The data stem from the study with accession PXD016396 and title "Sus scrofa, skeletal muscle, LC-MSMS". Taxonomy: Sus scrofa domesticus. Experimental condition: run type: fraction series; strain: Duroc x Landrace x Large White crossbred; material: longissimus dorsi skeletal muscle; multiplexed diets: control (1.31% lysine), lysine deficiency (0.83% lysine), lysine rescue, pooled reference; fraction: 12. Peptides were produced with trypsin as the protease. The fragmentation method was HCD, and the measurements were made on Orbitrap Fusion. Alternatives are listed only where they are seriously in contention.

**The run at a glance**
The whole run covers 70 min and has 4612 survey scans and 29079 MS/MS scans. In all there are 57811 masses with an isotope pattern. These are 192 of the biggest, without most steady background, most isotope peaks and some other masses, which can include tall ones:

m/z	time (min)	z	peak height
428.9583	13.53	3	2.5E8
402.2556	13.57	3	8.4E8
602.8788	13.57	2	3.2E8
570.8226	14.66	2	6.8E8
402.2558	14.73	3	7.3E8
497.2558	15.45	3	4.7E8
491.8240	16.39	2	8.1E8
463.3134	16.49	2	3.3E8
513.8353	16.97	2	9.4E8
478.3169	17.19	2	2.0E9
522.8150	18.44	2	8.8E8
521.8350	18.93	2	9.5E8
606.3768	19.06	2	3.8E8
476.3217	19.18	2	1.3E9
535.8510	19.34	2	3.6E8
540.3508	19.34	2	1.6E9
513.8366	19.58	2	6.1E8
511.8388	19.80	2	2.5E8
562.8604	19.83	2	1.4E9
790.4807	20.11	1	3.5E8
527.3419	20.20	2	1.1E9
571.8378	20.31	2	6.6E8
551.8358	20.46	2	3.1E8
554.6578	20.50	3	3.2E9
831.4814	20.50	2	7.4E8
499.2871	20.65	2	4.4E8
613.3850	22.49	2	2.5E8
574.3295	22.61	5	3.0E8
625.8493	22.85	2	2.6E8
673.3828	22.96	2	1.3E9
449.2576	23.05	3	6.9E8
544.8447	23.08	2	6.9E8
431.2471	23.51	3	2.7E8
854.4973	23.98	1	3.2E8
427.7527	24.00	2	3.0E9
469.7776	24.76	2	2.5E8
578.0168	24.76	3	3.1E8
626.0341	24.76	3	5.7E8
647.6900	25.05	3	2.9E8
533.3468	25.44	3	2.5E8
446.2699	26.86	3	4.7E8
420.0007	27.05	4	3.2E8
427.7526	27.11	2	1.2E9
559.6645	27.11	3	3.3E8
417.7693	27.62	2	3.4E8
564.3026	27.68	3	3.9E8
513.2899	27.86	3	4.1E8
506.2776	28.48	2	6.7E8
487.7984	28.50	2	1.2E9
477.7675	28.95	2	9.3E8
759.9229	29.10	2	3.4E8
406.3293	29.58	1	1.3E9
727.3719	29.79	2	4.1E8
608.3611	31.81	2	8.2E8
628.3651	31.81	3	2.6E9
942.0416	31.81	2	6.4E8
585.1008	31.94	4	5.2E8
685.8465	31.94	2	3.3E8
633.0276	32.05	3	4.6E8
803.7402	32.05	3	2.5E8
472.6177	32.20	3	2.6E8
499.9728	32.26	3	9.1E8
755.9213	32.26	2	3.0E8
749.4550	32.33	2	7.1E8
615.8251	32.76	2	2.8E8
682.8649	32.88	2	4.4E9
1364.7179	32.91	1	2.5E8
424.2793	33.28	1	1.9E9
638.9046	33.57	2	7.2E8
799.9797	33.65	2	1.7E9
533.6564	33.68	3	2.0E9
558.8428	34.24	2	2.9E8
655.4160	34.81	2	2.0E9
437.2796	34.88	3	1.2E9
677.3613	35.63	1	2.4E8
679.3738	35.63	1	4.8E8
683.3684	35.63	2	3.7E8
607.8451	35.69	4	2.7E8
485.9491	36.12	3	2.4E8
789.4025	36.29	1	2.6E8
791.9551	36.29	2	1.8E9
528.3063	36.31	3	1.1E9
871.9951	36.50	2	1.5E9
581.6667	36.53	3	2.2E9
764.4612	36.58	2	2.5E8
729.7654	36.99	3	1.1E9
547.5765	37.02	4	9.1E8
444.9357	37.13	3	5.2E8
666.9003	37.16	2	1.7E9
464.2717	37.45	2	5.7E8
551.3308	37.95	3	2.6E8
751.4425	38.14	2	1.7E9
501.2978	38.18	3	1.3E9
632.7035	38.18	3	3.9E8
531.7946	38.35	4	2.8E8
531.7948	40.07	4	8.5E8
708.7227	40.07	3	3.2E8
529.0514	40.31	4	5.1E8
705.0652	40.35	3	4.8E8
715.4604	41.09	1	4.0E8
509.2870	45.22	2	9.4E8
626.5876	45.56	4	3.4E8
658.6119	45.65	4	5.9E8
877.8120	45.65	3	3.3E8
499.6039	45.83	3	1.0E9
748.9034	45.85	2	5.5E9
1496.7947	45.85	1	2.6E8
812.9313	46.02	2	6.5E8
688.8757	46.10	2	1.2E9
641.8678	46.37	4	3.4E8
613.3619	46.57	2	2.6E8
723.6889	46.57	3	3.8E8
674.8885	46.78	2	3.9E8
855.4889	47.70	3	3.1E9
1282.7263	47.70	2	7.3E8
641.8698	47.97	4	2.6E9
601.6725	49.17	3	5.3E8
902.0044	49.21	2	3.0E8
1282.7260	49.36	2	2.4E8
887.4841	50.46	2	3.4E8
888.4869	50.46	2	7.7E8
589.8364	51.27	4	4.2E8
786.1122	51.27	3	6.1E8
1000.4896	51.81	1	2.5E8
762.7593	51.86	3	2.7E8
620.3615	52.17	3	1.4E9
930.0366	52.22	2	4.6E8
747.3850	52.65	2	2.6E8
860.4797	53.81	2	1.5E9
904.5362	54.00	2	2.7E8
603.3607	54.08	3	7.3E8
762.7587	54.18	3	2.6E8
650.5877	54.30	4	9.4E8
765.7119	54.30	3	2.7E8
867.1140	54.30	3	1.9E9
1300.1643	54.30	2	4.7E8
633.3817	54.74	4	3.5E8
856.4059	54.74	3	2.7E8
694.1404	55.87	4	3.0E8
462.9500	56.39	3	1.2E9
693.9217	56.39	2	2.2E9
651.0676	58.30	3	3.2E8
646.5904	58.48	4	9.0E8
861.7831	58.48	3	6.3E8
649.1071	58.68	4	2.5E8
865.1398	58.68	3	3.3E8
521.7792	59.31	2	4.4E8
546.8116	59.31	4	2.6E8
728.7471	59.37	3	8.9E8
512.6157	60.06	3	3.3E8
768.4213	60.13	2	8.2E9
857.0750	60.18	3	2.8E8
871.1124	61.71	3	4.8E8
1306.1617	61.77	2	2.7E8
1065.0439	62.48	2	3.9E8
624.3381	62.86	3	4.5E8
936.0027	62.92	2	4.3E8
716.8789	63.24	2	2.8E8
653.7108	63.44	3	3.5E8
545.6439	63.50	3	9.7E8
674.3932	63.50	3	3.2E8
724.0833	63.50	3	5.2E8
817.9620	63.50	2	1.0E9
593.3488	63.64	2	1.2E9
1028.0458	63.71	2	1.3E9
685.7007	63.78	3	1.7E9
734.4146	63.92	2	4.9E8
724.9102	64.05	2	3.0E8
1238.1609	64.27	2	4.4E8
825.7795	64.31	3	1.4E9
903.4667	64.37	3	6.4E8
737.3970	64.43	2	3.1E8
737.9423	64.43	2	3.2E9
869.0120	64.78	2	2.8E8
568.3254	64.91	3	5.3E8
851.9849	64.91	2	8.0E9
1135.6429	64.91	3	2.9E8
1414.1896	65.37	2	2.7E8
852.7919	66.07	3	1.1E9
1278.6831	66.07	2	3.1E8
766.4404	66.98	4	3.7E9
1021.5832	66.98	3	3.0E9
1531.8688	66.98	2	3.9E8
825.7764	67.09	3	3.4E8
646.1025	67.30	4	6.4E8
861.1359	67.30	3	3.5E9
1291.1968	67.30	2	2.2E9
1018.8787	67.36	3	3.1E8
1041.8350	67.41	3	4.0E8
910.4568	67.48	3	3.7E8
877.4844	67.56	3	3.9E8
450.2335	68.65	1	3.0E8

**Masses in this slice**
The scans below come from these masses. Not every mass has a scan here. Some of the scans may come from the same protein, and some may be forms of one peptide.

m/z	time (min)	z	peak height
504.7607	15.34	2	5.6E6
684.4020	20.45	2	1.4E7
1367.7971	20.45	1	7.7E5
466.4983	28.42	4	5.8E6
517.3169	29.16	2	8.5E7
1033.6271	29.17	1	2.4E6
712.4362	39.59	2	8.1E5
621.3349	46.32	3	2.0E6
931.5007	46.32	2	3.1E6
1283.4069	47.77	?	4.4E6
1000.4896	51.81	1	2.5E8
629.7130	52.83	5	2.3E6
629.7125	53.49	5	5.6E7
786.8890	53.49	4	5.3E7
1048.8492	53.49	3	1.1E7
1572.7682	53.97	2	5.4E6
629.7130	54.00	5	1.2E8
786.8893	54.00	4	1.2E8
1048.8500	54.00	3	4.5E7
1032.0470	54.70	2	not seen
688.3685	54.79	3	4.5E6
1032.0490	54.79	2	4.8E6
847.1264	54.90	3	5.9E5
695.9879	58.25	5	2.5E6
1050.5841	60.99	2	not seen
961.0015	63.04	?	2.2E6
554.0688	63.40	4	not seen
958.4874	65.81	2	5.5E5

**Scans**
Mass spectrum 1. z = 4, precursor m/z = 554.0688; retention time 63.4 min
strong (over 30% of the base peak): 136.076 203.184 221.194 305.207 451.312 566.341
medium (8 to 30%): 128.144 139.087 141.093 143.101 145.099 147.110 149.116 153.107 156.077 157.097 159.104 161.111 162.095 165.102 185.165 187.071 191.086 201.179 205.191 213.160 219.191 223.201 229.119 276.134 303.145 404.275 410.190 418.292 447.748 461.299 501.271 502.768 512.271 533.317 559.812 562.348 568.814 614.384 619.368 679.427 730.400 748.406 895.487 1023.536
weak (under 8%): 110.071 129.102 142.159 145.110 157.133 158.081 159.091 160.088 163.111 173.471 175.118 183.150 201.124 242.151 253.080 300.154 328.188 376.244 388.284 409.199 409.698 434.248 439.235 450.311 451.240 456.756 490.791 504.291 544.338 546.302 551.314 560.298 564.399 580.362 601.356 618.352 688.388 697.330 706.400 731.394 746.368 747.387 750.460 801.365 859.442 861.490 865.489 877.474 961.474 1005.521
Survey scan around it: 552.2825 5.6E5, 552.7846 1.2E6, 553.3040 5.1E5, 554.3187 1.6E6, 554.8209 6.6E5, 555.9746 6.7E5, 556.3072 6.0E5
ID: EK(+304.21)GEFQLVLDALDK(+304.21)
Confidence in the match: 99%
Protein: Carbonic anhydrase 3 (CA3, Q5S1S4)
Peak labels:
internal-LDA	300.154
b5-H2O++	439.235
y1+	451.312
b6++	512.271
b2-H2O+	544.338
b7-H2O++	559.812
b7-NH3++	560.298
b2+	562.348
y2+	566.341
b7++	568.814
b3-H2O+	601.356
b8++	618.352
b3+	619.368
y3+	679.427
b4-H2O+	730.400
b4-NH3+	731.394
b4+	748.406
y4+	750.460
y5+	865.489
b5-H2O+	877.474
b5+	895.487
b6-H2O+	1005.521
b6+	1023.536

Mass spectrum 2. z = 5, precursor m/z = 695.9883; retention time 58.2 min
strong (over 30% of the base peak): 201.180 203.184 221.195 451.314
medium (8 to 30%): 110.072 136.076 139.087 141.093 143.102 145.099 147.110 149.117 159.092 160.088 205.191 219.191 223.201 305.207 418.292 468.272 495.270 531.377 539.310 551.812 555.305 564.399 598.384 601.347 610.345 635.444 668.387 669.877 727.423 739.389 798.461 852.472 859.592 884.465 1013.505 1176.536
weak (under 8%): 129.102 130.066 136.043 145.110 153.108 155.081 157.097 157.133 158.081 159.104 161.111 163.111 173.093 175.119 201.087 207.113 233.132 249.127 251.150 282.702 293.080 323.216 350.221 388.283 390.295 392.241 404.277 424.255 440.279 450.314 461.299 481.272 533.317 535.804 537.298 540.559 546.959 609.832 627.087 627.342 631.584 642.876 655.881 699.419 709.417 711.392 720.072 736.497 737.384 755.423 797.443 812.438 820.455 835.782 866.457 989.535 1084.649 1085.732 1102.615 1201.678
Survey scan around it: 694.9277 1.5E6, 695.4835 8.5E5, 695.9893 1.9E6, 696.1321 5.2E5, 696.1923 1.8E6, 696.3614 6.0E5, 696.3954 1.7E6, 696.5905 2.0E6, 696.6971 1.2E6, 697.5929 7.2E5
ID: (+304.21)-YAAELHLVHWNSK(+304.21)YNSFATALK(+304.21)
Confidence in the match: 99%
Protein: Carbonic anhydrase 3 (CA3, Q5S1S4)
Peak labels:
immonium H	110.072
immonium Y	136.076
immonium W	159.092
y2++	282.702
a1+	440.279
y1+	451.314
b1+	468.272
b6++	495.270
b2+	539.310
b11+++	546.959
b7++	551.812
y2+	564.399
b8++	601.347
b3+	610.345
y3+	635.444
b9++	669.877
a4+	711.392
b13+++	720.072
y4+	736.497
b4+	739.389
internal-NSK(+304.21)Y	797.443
b15+++	812.438
internal-WNSK(+304.21)	820.455
b5+	852.472
b6+	989.535
b7+	1102.615
b8+	1201.678

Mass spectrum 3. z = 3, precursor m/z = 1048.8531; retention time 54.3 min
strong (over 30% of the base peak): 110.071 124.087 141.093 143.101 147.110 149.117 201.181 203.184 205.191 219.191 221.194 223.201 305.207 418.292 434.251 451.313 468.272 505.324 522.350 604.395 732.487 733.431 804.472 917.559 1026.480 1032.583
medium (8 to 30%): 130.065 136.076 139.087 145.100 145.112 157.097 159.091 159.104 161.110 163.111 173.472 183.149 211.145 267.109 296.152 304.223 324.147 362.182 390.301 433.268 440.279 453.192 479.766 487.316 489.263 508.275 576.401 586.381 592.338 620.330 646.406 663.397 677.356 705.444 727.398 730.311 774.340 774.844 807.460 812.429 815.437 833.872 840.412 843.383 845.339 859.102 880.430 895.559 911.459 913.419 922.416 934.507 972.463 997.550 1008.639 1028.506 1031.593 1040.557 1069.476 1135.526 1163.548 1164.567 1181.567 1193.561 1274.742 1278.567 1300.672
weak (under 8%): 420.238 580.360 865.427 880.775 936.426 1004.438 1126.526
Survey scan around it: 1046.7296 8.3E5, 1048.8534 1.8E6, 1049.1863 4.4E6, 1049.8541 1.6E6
ID: (+304.21)-EWGYADHN(+0.98)GPDHWHELYPIAK(+304.21)
Confidence in the match: 98%
Protein: Carbonic anhydrase 3 (CA3, Q5S1S4)
Peak labels:
immonium H	110.071
immonium Y	136.076
immonium W	159.091
b1+	434.251
y1+	451.313
y2-NH3+	505.324
y2+	522.350
a2+	592.338
b2+	620.330
b3+	677.356
y4+	732.487
b11++	774.340
b11++ 13C	774.844
a4+	812.429
b12-H2O++	833.872
b4+	840.412
y5+	895.559
b5+	911.459
b14++	1004.438
y6+	1008.639
b6+	1026.480
b7+	1163.548
y8+	1274.742
b8+	1278.567

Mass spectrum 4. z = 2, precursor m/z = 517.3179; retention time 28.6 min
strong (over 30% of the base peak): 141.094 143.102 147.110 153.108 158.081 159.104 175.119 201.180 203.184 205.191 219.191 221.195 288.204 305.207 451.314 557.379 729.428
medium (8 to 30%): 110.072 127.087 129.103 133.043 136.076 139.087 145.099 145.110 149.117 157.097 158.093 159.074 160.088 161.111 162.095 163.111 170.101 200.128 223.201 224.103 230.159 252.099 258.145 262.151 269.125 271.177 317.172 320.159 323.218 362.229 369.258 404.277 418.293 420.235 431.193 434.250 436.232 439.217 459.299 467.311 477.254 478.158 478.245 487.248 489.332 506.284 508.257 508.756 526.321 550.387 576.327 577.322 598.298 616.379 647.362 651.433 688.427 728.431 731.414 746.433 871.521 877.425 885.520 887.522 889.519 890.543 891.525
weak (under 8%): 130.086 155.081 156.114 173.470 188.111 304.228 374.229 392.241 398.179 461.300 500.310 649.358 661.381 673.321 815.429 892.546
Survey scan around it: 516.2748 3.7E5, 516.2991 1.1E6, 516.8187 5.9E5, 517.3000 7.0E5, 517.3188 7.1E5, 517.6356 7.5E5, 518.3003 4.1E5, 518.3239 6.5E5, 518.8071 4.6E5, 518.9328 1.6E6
ID: (+304.21)-GDVAVIR
Confidence in the match: 95%
Protein: Trifunctional enzyme subunit alpha, mitochondrial (HADHA, Q29554)
Peak labels:
y1-NH3+	158.093
y1+	175.119
y2-NH3+	271.177
y2+	288.204
b1+	362.229
y3-H2O+	369.258
b2+	477.254
y5+	557.379
b3+	576.327
b4+	647.362
b5-H2O+	728.431
b5+	746.433

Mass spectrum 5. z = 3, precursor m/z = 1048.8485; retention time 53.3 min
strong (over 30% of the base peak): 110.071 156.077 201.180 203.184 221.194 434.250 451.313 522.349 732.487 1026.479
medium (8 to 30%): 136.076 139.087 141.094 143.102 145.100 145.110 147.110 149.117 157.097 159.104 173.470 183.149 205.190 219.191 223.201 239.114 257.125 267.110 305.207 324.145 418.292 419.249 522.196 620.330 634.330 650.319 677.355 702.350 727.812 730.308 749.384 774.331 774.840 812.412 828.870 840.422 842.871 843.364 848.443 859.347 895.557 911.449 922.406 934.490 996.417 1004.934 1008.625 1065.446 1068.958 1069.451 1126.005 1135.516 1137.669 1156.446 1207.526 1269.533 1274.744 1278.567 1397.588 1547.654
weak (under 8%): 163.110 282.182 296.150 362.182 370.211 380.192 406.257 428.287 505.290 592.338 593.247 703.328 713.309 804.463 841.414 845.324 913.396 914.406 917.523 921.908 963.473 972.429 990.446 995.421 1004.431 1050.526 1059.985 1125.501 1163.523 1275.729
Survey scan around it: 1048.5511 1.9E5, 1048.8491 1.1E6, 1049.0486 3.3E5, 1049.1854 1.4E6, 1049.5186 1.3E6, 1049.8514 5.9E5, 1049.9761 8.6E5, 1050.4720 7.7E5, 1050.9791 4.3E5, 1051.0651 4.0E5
Same precursor as scan 3. Recurring here: scan 3's b11++, b14++, y1+, y2+, y4+, y5+, y6+ and y8+.
ID: (+304.21)-EWGYADHN(+0.98)GPDHWHELYPIAK(+304.21)
Confidence in the match: 98%
Protein: Carbonic anhydrase 3 (CA3, Q5S1S4)
Peak labels:
immonium H	110.071
immonium Y	136.076
internal-HEL-H2O	362.182
internal-HEL	380.192
a1+	406.257
b1+	434.250
y1+	451.313
y2+	522.349
a2+	592.338
b2+	620.330
b3+	677.355
y4+	732.487
b11++	774.331
b11++ 13C	774.840
b4+	840.422
b12++	842.871
y11-NH3++	848.443
y5+	895.557
b5+	911.449
b14-H2O++	995.421
b14++	1004.431
b14++ 13C	1004.934
y6+	1008.625
b6+	1026.479
b15++	1068.958
b15++ 13C	1069.451
b16++	1125.501
b16++ 13C	1126.005
y7+	1137.669
b7+	1163.523
y8+	1274.744
b8+	1278.567
b11+	1547.654

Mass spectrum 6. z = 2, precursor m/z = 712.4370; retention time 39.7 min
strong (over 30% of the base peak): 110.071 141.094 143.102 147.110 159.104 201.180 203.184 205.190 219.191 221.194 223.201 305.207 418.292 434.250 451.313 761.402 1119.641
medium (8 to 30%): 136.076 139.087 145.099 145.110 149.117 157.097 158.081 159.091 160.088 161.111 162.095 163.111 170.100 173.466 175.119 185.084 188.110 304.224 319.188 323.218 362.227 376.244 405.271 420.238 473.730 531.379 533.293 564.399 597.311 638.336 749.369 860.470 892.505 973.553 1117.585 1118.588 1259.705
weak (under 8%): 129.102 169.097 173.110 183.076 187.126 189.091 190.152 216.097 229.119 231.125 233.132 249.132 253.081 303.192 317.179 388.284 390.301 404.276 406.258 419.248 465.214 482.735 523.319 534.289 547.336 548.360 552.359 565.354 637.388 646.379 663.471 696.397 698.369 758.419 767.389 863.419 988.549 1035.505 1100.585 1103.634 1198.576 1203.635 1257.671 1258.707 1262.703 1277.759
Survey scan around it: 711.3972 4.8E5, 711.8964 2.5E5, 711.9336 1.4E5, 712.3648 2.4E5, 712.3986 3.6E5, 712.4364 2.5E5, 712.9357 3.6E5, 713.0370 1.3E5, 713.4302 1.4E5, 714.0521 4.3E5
ID: (+304.21)-GGNLDVLK(+304.21)
Confidence in the match: 90%
Protein: Trifunctional enzyme subunit alpha, mitochondrial (HADHA, Q29554) (or a close relative)
Peak labels:
tag ion	305.207
b1+	362.227
b2+	419.248
y1+	451.313
b3+	533.293
y2+	564.399
b4+	646.379
y3+	663.471
b5+	761.402
b6+	860.470
b7+	973.553

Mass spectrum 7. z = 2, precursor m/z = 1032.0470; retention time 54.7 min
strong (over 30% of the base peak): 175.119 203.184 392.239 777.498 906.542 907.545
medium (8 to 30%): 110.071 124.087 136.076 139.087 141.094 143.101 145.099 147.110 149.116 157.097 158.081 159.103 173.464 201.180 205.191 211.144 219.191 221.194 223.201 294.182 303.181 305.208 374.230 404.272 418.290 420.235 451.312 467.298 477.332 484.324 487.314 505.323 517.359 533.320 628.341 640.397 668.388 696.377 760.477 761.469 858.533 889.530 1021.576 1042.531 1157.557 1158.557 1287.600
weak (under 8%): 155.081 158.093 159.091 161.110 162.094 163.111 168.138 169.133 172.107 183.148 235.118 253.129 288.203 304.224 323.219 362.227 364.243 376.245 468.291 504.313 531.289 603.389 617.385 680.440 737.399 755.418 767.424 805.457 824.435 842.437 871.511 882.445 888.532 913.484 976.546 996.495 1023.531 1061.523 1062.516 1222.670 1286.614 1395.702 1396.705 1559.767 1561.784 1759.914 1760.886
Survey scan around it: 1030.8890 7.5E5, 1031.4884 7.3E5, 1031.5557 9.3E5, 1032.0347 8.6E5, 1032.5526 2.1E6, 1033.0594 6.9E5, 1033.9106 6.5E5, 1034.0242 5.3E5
ID: (+304.21)-SLYSSAEN(+0.98)EPPVPLVR
Confidence in the match: 99%
Protein: Carbonic anhydrase 3 (CA3, Q5S1S4)
Peak labels:
immonium Y	136.076
y1-NH3+	158.093
y1+	175.119
internal-PPV	294.182
a1+	364.243
b1+	392.239
y4-NH3+	467.298
a2+	477.332
y4+	484.324
b2-H2O+	487.314
internal-PPVPL	504.313
b2+	505.323
a3+	640.397
b3+	668.388
y6+	680.440
b4-H2O+	737.399
b4+	755.418
y7-NH3+	760.477
y7+	777.498
b5-H2O+	824.435
b5+	842.437
y8-H2O+	888.532
y8-NH3+	889.530
y8+	906.542
y8+ 13C	907.545
b6+	913.484
y9+	1021.576
prec-NH3++	1023.531
b7+	1042.531
b8+	1157.557
b8+ 13C	1158.557
b9+	1286.614
y13+	1395.702
y13+ 13C	1396.705
b12-H2O+	1561.784

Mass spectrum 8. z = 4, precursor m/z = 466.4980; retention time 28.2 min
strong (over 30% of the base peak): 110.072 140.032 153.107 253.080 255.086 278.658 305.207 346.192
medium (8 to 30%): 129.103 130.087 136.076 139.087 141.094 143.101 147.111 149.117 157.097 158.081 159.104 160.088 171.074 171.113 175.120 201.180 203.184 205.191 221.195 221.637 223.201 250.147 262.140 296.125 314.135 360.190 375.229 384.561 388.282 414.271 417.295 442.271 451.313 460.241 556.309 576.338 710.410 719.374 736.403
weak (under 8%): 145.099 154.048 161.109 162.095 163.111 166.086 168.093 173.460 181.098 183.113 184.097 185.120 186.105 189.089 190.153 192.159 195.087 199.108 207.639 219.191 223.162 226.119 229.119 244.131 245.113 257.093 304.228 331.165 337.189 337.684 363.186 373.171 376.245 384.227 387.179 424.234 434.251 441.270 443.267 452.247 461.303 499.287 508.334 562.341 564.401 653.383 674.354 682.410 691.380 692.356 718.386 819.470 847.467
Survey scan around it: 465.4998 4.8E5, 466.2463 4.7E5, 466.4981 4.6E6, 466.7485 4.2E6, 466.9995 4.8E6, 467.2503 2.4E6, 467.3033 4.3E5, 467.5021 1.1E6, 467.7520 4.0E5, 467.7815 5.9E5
ID: none found

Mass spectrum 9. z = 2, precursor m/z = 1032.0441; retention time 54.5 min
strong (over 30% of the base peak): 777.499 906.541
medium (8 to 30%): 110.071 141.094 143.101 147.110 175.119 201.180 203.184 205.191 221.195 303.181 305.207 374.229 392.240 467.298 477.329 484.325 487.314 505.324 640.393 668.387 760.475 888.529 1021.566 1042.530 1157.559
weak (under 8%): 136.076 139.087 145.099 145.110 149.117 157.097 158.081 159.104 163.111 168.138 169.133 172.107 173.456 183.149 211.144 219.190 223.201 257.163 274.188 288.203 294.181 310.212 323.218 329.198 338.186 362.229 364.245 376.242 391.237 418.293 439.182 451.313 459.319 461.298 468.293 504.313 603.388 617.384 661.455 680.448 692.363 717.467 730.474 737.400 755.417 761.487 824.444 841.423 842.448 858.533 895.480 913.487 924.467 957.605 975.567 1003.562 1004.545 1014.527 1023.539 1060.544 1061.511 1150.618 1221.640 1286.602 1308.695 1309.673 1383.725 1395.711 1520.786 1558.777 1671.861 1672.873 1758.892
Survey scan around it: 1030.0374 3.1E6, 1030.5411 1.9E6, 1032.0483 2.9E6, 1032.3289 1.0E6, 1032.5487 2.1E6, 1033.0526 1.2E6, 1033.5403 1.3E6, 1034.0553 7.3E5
The same precursor as scan 7 and at about the same time. Recurring here: that scan's b9+, y1+, y4+, y6+, y7+, y8+, y9+ and y13+.
ID: (+304.21)-SLYSSAEN(+0.98)EPPVPLVR
Confidence in the match: 99%
Protein: Carbonic anhydrase 3 (CA3, Q5S1S4)
Peak labels:
immonium Y	136.076
y1+	175.119
internal-PL-CO	183.149
internal-PL	211.144
y2-NH3+	257.163
y2+	274.188
internal-PPV	294.181
internal-VPL	310.212
a1+	364.245
internal-PPVP	391.237
b1+	392.240
internal-N(+0.98)EPP	439.182
y4-NH3+	467.298
a2+	477.329
y4+	484.325
b2-H2O+	487.314
b2+	505.324
internal-PPVPLV	603.388
a3+	640.393
b3+	668.387
y6+	680.448
b4-H2O+	737.400
b4+	755.417
y7-NH3+	760.475
y7+	777.499
b5-H2O+	824.444
b5+	842.448
y8-H2O+	888.529
b6-H2O+	895.480
y8+	906.541
b6+	913.487
y9-H2O+	1003.562
y9-NH3+	1004.545
y9+	1021.566
prec-NH3++	1023.539
b7+	1042.530
y10+	1150.618
b8+	1157.559
y11+	1221.640
b9+	1286.602
y12+	1308.695
y13+	1395.711
y14+	1558.777
y15+	1671.861
y15+ 13C	1672.873

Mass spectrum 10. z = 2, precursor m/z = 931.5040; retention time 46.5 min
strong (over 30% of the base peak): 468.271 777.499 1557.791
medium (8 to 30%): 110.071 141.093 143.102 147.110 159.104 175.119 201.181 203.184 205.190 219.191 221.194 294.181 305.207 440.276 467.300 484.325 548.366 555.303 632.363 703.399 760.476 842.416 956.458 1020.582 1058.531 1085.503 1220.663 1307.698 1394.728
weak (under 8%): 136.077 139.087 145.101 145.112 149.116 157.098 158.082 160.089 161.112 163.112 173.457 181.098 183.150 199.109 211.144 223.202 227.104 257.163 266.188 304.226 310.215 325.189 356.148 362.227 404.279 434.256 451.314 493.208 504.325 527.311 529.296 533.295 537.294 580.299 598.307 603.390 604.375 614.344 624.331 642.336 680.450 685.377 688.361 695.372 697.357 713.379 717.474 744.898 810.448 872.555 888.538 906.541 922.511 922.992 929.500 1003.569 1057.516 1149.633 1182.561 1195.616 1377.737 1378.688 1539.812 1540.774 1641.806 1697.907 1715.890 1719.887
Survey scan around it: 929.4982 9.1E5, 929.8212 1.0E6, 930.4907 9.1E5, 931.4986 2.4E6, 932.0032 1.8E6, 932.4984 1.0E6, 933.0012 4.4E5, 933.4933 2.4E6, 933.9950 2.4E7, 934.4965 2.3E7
Against scan 9, the neutral mass is about 201.08 Da lighter. Recurring here: scan 9's y1+, y4+, y6+, y7+ and y8+. Shifted by that mass: scan 9's b8+ to 956.458 (b6+ here), b9+ to 1085.503 (b7+ here), y11+ to 1020.582 (y9+ here).
ID: (+304.21)-YSSAENEPPVPLVR
Confidence in the match: 99%
Protein: Carbonic anhydrase 3 (CA3, Q5S1S4)
Peak labels:
immonium Y	136.077
y1+	175.119
internal-PL-CO	183.150
internal-EP-CO	199.109
internal-PL	211.144
internal-EP	227.104
y2-NH3+	257.163
internal-PPV	294.181
internal-VPL	310.215
a1+	440.276
y4-NH3+	467.300
b1+	468.271
y4+	484.325
a2+	527.311
b2-H2O+	537.294
b2+	555.303
internal-PPVPLV	603.390
a3+	614.344
b3-H2O+	624.331
b3+	642.336
y6+	680.450
b4-H2O+	695.372
b4+	713.379
y7-NH3+	760.476
y7+	777.499
b5+	842.416
y8-H2O+	888.538
y8+	906.541
prec-H2O++	922.511
prec-NH3++	922.992
b6+	956.458
y9-NH3+	1003.569
y9+	1020.582
a7+	1057.516
b7+	1085.503
y10+	1149.633
b8+	1182.561
y11+	1220.663
y12+	1307.698
b10+	1378.688
y13+	1394.728

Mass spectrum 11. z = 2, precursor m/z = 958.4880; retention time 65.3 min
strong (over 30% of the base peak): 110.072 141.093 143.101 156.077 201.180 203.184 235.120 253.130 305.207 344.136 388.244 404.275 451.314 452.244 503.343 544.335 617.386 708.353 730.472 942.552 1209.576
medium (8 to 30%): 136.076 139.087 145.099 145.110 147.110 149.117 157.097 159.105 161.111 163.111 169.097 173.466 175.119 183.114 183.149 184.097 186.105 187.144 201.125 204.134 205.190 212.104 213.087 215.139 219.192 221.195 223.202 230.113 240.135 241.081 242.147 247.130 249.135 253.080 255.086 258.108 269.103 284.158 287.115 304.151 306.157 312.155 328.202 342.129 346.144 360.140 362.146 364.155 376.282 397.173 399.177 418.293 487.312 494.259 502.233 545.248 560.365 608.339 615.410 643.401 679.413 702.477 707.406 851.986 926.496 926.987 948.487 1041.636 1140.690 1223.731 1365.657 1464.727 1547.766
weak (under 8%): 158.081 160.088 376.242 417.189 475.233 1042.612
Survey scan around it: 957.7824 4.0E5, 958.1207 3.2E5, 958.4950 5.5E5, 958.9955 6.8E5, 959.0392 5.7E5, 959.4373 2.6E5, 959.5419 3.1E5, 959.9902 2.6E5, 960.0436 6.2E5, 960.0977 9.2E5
ID: (+304.21)-M(+15.99)VGVPAAFDMMLTGR
Confidence in the match: 90%
Protein: Trifunctional enzyme subunit alpha, mitochondrial (HADHA, Q29554)
Peak labels:
y1+	175.119
b1+	452.244
b3+	608.339
a4+	679.413
b4+	707.406
y6+	708.353
prec-CH4SO++	926.496
y11+	1209.576
y13+	1365.657
y14+	1464.727

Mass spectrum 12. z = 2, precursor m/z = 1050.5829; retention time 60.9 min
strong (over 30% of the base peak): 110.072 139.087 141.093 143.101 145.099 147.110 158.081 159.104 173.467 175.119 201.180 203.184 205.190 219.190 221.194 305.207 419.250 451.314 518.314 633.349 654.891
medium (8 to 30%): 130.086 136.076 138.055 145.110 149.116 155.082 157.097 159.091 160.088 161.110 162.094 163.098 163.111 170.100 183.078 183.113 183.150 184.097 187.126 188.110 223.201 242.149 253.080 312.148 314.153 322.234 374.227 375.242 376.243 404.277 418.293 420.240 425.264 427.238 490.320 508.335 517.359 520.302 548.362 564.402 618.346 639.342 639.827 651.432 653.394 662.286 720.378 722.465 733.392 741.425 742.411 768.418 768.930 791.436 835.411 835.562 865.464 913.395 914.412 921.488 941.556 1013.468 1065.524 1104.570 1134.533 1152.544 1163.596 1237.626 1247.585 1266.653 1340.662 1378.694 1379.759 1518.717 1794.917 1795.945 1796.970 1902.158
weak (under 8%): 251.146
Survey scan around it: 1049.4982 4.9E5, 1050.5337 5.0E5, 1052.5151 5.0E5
ID: (+304.21)-NVN(+0.98)SDTESILASLK(+304.21)
Confidence in the match: 90%
Competing matches: (+304.21)-N(+0.98)VNSDTESILASLK(+304.21), 5%
The peaks do not settle the modification site.
Protein: Trifunctional enzyme subunit alpha, mitochondrial (HADHA, Q29554)
Peak labels (best match):
b1+	419.250
y1+	451.314
a2+	490.320
y2+	564.402
b3+	633.349
y3+	651.432
b4+	720.378
y4+	722.465
b5+	835.411
y5+	835.562
b8-H2O+	1134.533
b8+	1152.544
b9-H2O+	1247.585
b10+	1378.694

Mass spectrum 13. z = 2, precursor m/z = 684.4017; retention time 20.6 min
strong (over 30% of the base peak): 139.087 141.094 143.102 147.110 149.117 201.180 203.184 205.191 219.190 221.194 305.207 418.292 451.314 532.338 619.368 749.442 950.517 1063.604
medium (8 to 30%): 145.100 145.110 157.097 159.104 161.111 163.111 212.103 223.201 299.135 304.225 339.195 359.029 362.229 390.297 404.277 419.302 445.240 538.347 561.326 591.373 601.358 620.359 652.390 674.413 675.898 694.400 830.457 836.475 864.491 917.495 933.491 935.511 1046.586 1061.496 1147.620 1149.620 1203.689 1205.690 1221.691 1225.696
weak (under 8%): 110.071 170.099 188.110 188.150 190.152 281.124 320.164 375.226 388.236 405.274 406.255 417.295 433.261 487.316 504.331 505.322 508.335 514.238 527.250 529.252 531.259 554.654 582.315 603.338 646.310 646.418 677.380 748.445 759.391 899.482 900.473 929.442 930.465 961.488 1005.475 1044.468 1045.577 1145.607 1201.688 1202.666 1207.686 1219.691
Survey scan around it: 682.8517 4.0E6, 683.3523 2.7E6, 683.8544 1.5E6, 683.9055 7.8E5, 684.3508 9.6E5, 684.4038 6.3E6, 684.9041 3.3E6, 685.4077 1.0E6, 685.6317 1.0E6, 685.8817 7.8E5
ID: (+304.21)-INSPNSK(+304.21)
Confidence in the match: 99%
Protein: Trifunctional enzyme subunit alpha, mitochondrial (HADHA, Q29554)
Peak labels:
internal-NSP-H2O	281.124
internal-NSP	299.135
y4++	375.226
a1+	390.297
b1+	418.292
y1+	451.314
b2+	532.338
y2+	538.347
a3+	591.373
b3-H2O+	601.358
b3+	619.368
y3+	652.390
prec-NH3++	675.898
y4+	749.442
b5+	830.457
y5+	836.475
b6-H2O+	899.482
b6-NH3+	900.473
b6+	917.495
y6-NH3+	933.491
y6+	950.517

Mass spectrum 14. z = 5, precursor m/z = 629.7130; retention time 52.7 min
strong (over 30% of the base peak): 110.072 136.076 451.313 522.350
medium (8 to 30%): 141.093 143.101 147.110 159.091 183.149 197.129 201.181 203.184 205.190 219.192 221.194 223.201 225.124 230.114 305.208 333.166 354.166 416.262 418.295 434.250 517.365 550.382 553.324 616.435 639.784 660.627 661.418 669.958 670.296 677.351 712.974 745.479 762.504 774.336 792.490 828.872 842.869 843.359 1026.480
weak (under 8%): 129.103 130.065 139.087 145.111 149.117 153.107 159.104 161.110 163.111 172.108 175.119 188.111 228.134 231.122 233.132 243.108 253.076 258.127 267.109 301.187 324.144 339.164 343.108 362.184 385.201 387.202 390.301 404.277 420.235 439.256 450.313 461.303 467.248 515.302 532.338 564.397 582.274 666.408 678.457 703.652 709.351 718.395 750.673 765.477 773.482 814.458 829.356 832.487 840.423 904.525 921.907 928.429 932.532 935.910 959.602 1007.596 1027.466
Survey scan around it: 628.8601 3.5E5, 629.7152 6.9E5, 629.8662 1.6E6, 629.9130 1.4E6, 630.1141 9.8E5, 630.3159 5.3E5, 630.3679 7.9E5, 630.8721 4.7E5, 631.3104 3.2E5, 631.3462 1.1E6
The same neutral mass as scan 5, in a different charge state. The peaks in common include that scan's b1+, b3+, b4+, b6+, b11++, b12++, y1+ and y2+.
ID: (+304.21)-EWGYADHN(+0.98)GPDHWHELYPIAK(+304.21)
Confidence in the match: 95%
Protein: Carbonic anhydrase 3 (CA3, Q5S1S4)
Peak labels:
immonium H	110.072
immonium Y	136.076
immonium W	159.091
b1+	434.250
y1+	451.313
y2+	522.350
b7++	582.274
b8++	639.784
b14+++	669.958
b14+++ 13C	670.296
b3+	677.351
b15+++	712.974
b16+++	750.673
b11++	774.336
b4+	840.423
b12++	842.869
b13++	935.910
b6+	1026.480

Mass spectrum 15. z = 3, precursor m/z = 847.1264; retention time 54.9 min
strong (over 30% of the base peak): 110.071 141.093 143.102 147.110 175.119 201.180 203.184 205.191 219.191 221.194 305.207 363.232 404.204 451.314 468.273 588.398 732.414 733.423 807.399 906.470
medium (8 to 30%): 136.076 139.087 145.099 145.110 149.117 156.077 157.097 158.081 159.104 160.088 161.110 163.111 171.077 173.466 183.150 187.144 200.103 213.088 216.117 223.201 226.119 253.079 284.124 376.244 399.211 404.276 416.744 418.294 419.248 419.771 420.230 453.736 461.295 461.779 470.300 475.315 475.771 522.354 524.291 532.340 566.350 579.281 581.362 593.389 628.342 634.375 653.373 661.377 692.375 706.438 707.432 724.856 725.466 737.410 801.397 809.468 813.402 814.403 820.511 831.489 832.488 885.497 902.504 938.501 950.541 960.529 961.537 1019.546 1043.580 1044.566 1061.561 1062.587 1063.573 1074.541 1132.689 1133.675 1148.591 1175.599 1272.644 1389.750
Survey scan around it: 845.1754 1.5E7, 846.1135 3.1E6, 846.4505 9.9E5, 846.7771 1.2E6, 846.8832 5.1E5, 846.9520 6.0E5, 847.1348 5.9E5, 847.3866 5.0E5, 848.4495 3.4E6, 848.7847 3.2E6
ID: (+304.21)-AVLHLTAEQPTGDEEALATIR
Confidence in the match: 99%
Protein: Ataxin-10 (ATXN10, A0A8D0YS34)
Peak labels:
immonium H	110.071
y1+	175.119
b4++	363.232
b1+	376.244
b5++	419.771
b6-H2O++	461.295
b6++	470.300
b2+	475.315
b3+	588.398
b9++	634.375
b4+	725.466
b11++	733.423
y8+	902.504
y10+	1074.541
y11+	1175.599
y12+	1272.644

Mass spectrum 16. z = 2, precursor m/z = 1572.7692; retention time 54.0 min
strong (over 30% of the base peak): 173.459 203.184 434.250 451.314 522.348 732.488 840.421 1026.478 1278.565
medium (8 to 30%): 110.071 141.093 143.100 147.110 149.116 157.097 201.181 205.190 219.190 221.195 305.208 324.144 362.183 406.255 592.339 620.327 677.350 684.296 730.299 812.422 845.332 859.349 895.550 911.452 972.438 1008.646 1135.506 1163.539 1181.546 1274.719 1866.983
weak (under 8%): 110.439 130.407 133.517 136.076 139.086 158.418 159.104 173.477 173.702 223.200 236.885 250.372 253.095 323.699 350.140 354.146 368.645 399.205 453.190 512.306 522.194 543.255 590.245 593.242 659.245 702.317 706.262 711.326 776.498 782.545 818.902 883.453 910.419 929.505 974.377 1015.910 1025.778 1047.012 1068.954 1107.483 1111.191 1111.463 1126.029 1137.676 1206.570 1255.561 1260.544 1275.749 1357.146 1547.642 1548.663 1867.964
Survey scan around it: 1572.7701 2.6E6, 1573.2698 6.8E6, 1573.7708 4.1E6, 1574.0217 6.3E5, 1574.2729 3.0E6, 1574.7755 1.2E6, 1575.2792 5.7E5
Same neutral mass as scan 5, in a different charge state. Recurring here: scan 5's b15++, y1+, y2+, y4+, y5+, y6+, y7+ and y8+.
ID: (+304.21)-EWGYADHN(+0.98)GPDHWHELYPIAK(+304.21)
Confidence in the match: 99%
Protein: Carbonic anhydrase 3 (CA3, Q5S1S4)
Peak labels:
immonium H	110.071
immonium Y	136.076
internal-HW	324.144
a1+	406.255
b1+	434.250
y1+	451.314
y2+	522.348
internal-HELY	543.255
internal-HWHE	590.245
a2+	592.339
b2+	620.327
b3+	677.350
y4+	732.488
a4+	812.422
b4+	840.421
a5+	883.453
y5+	895.550
b5+	911.452
y6+	1008.646
b6+	1026.478
b15++	1068.954
y7+	1137.676
b7+	1163.539
b18++	1255.561
b8-H2O+	1260.544
y8+	1274.719
b8+	1278.565
b11+	1547.642
y13+	1866.983

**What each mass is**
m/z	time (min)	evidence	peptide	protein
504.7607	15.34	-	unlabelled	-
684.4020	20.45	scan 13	(+304.21)-INSPNSK(+304.21)	HADHA
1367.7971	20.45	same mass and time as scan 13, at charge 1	(+304.21)-INSPNSK(+304.21)	HADHA
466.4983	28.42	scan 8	unlabelled	-
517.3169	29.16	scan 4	(+304.21)-GDVAVIR	HADHA
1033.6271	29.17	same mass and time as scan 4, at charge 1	(+304.21)-GDVAVIR	HADHA
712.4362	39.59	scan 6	(+304.21)-GGNLDVLK(+304.21)	HADHA (or a close relative)
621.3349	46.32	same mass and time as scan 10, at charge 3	(+304.21)-YSSAENEPPVPLVR	CA3
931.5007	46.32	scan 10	(+304.21)-YSSAENEPPVPLVR	CA3
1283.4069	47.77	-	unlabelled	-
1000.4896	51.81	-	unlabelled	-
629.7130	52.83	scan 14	(+304.21)-EWGYADHN(+0.98)GPDHWHELYPIAK(+304.21)	CA3
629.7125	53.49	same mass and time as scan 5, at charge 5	(+304.21)-EWGYADHN(+0.98)GPDHWHELYPIAK(+304.21)	CA3
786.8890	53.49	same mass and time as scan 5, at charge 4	(+304.21)-EWGYADHN(+0.98)GPDHWHELYPIAK(+304.21)	CA3
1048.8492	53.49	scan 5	(+304.21)-EWGYADHN(+0.98)GPDHWHELYPIAK(+304.21)	CA3
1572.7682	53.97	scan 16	(+304.21)-EWGYADHN(+0.98)GPDHWHELYPIAK(+304.21)	CA3
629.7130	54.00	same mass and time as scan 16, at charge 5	(+304.21)-EWGYADHN(+0.98)GPDHWHELYPIAK(+304.21)	CA3
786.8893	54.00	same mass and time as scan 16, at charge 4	(+304.21)-EWGYADHN(+0.98)GPDHWHELYPIAK(+304.21)	CA3
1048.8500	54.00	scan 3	(+304.21)-EWGYADHN(+0.98)GPDHWHELYPIAK(+304.21)	CA3
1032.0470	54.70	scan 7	(+304.21)-SLYSSAEN(+0.98)EPPVPLVR	CA3
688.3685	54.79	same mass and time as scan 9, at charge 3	(+304.21)-SLYSSAEN(+0.98)EPPVPLVR	CA3
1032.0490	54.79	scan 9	(+304.21)-SLYSSAEN(+0.98)EPPVPLVR	CA3
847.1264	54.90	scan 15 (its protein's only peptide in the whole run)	(+304.21)-AVLHLTAEQPTGDEEALATIR	ATXN10 (rests on one peptide)
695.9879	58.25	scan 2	(+304.21)-YAAELHLVHWNSK(+304.21)YNSFATALK(+304.21)	CA3
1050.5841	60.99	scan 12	(+304.21)-NVN(+0.98)SDTESILASLK(+304.21) (site uncertain)	HADHA
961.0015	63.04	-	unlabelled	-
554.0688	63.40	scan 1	EK(+304.21)GEFQLVLDALDK(+304.21)	CA3
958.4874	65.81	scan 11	(+304.21)-M(+15.99)VGVPAAFDMMLTGR	HADHA

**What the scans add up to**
- Scans 1, 2, 3, 5, 7, 9, 10, 14 and 16: 5 peptides of Carbonic anhydrase 3 (CA3, Q5S1S4). These scans cover residues 4-24, 114-135, 152-165 and 227-242 of its 260 residues.
- Scans 4, 6, 11, 12 and 13: 5 peptides of Trifunctional enzyme subunit alpha, mitochondrial (HADHA, Q29554). These scans cover residues 47-60, 191-205, 613-620 and 647-660 of its 763 residues. 1 of the peptides could also come from a close relative.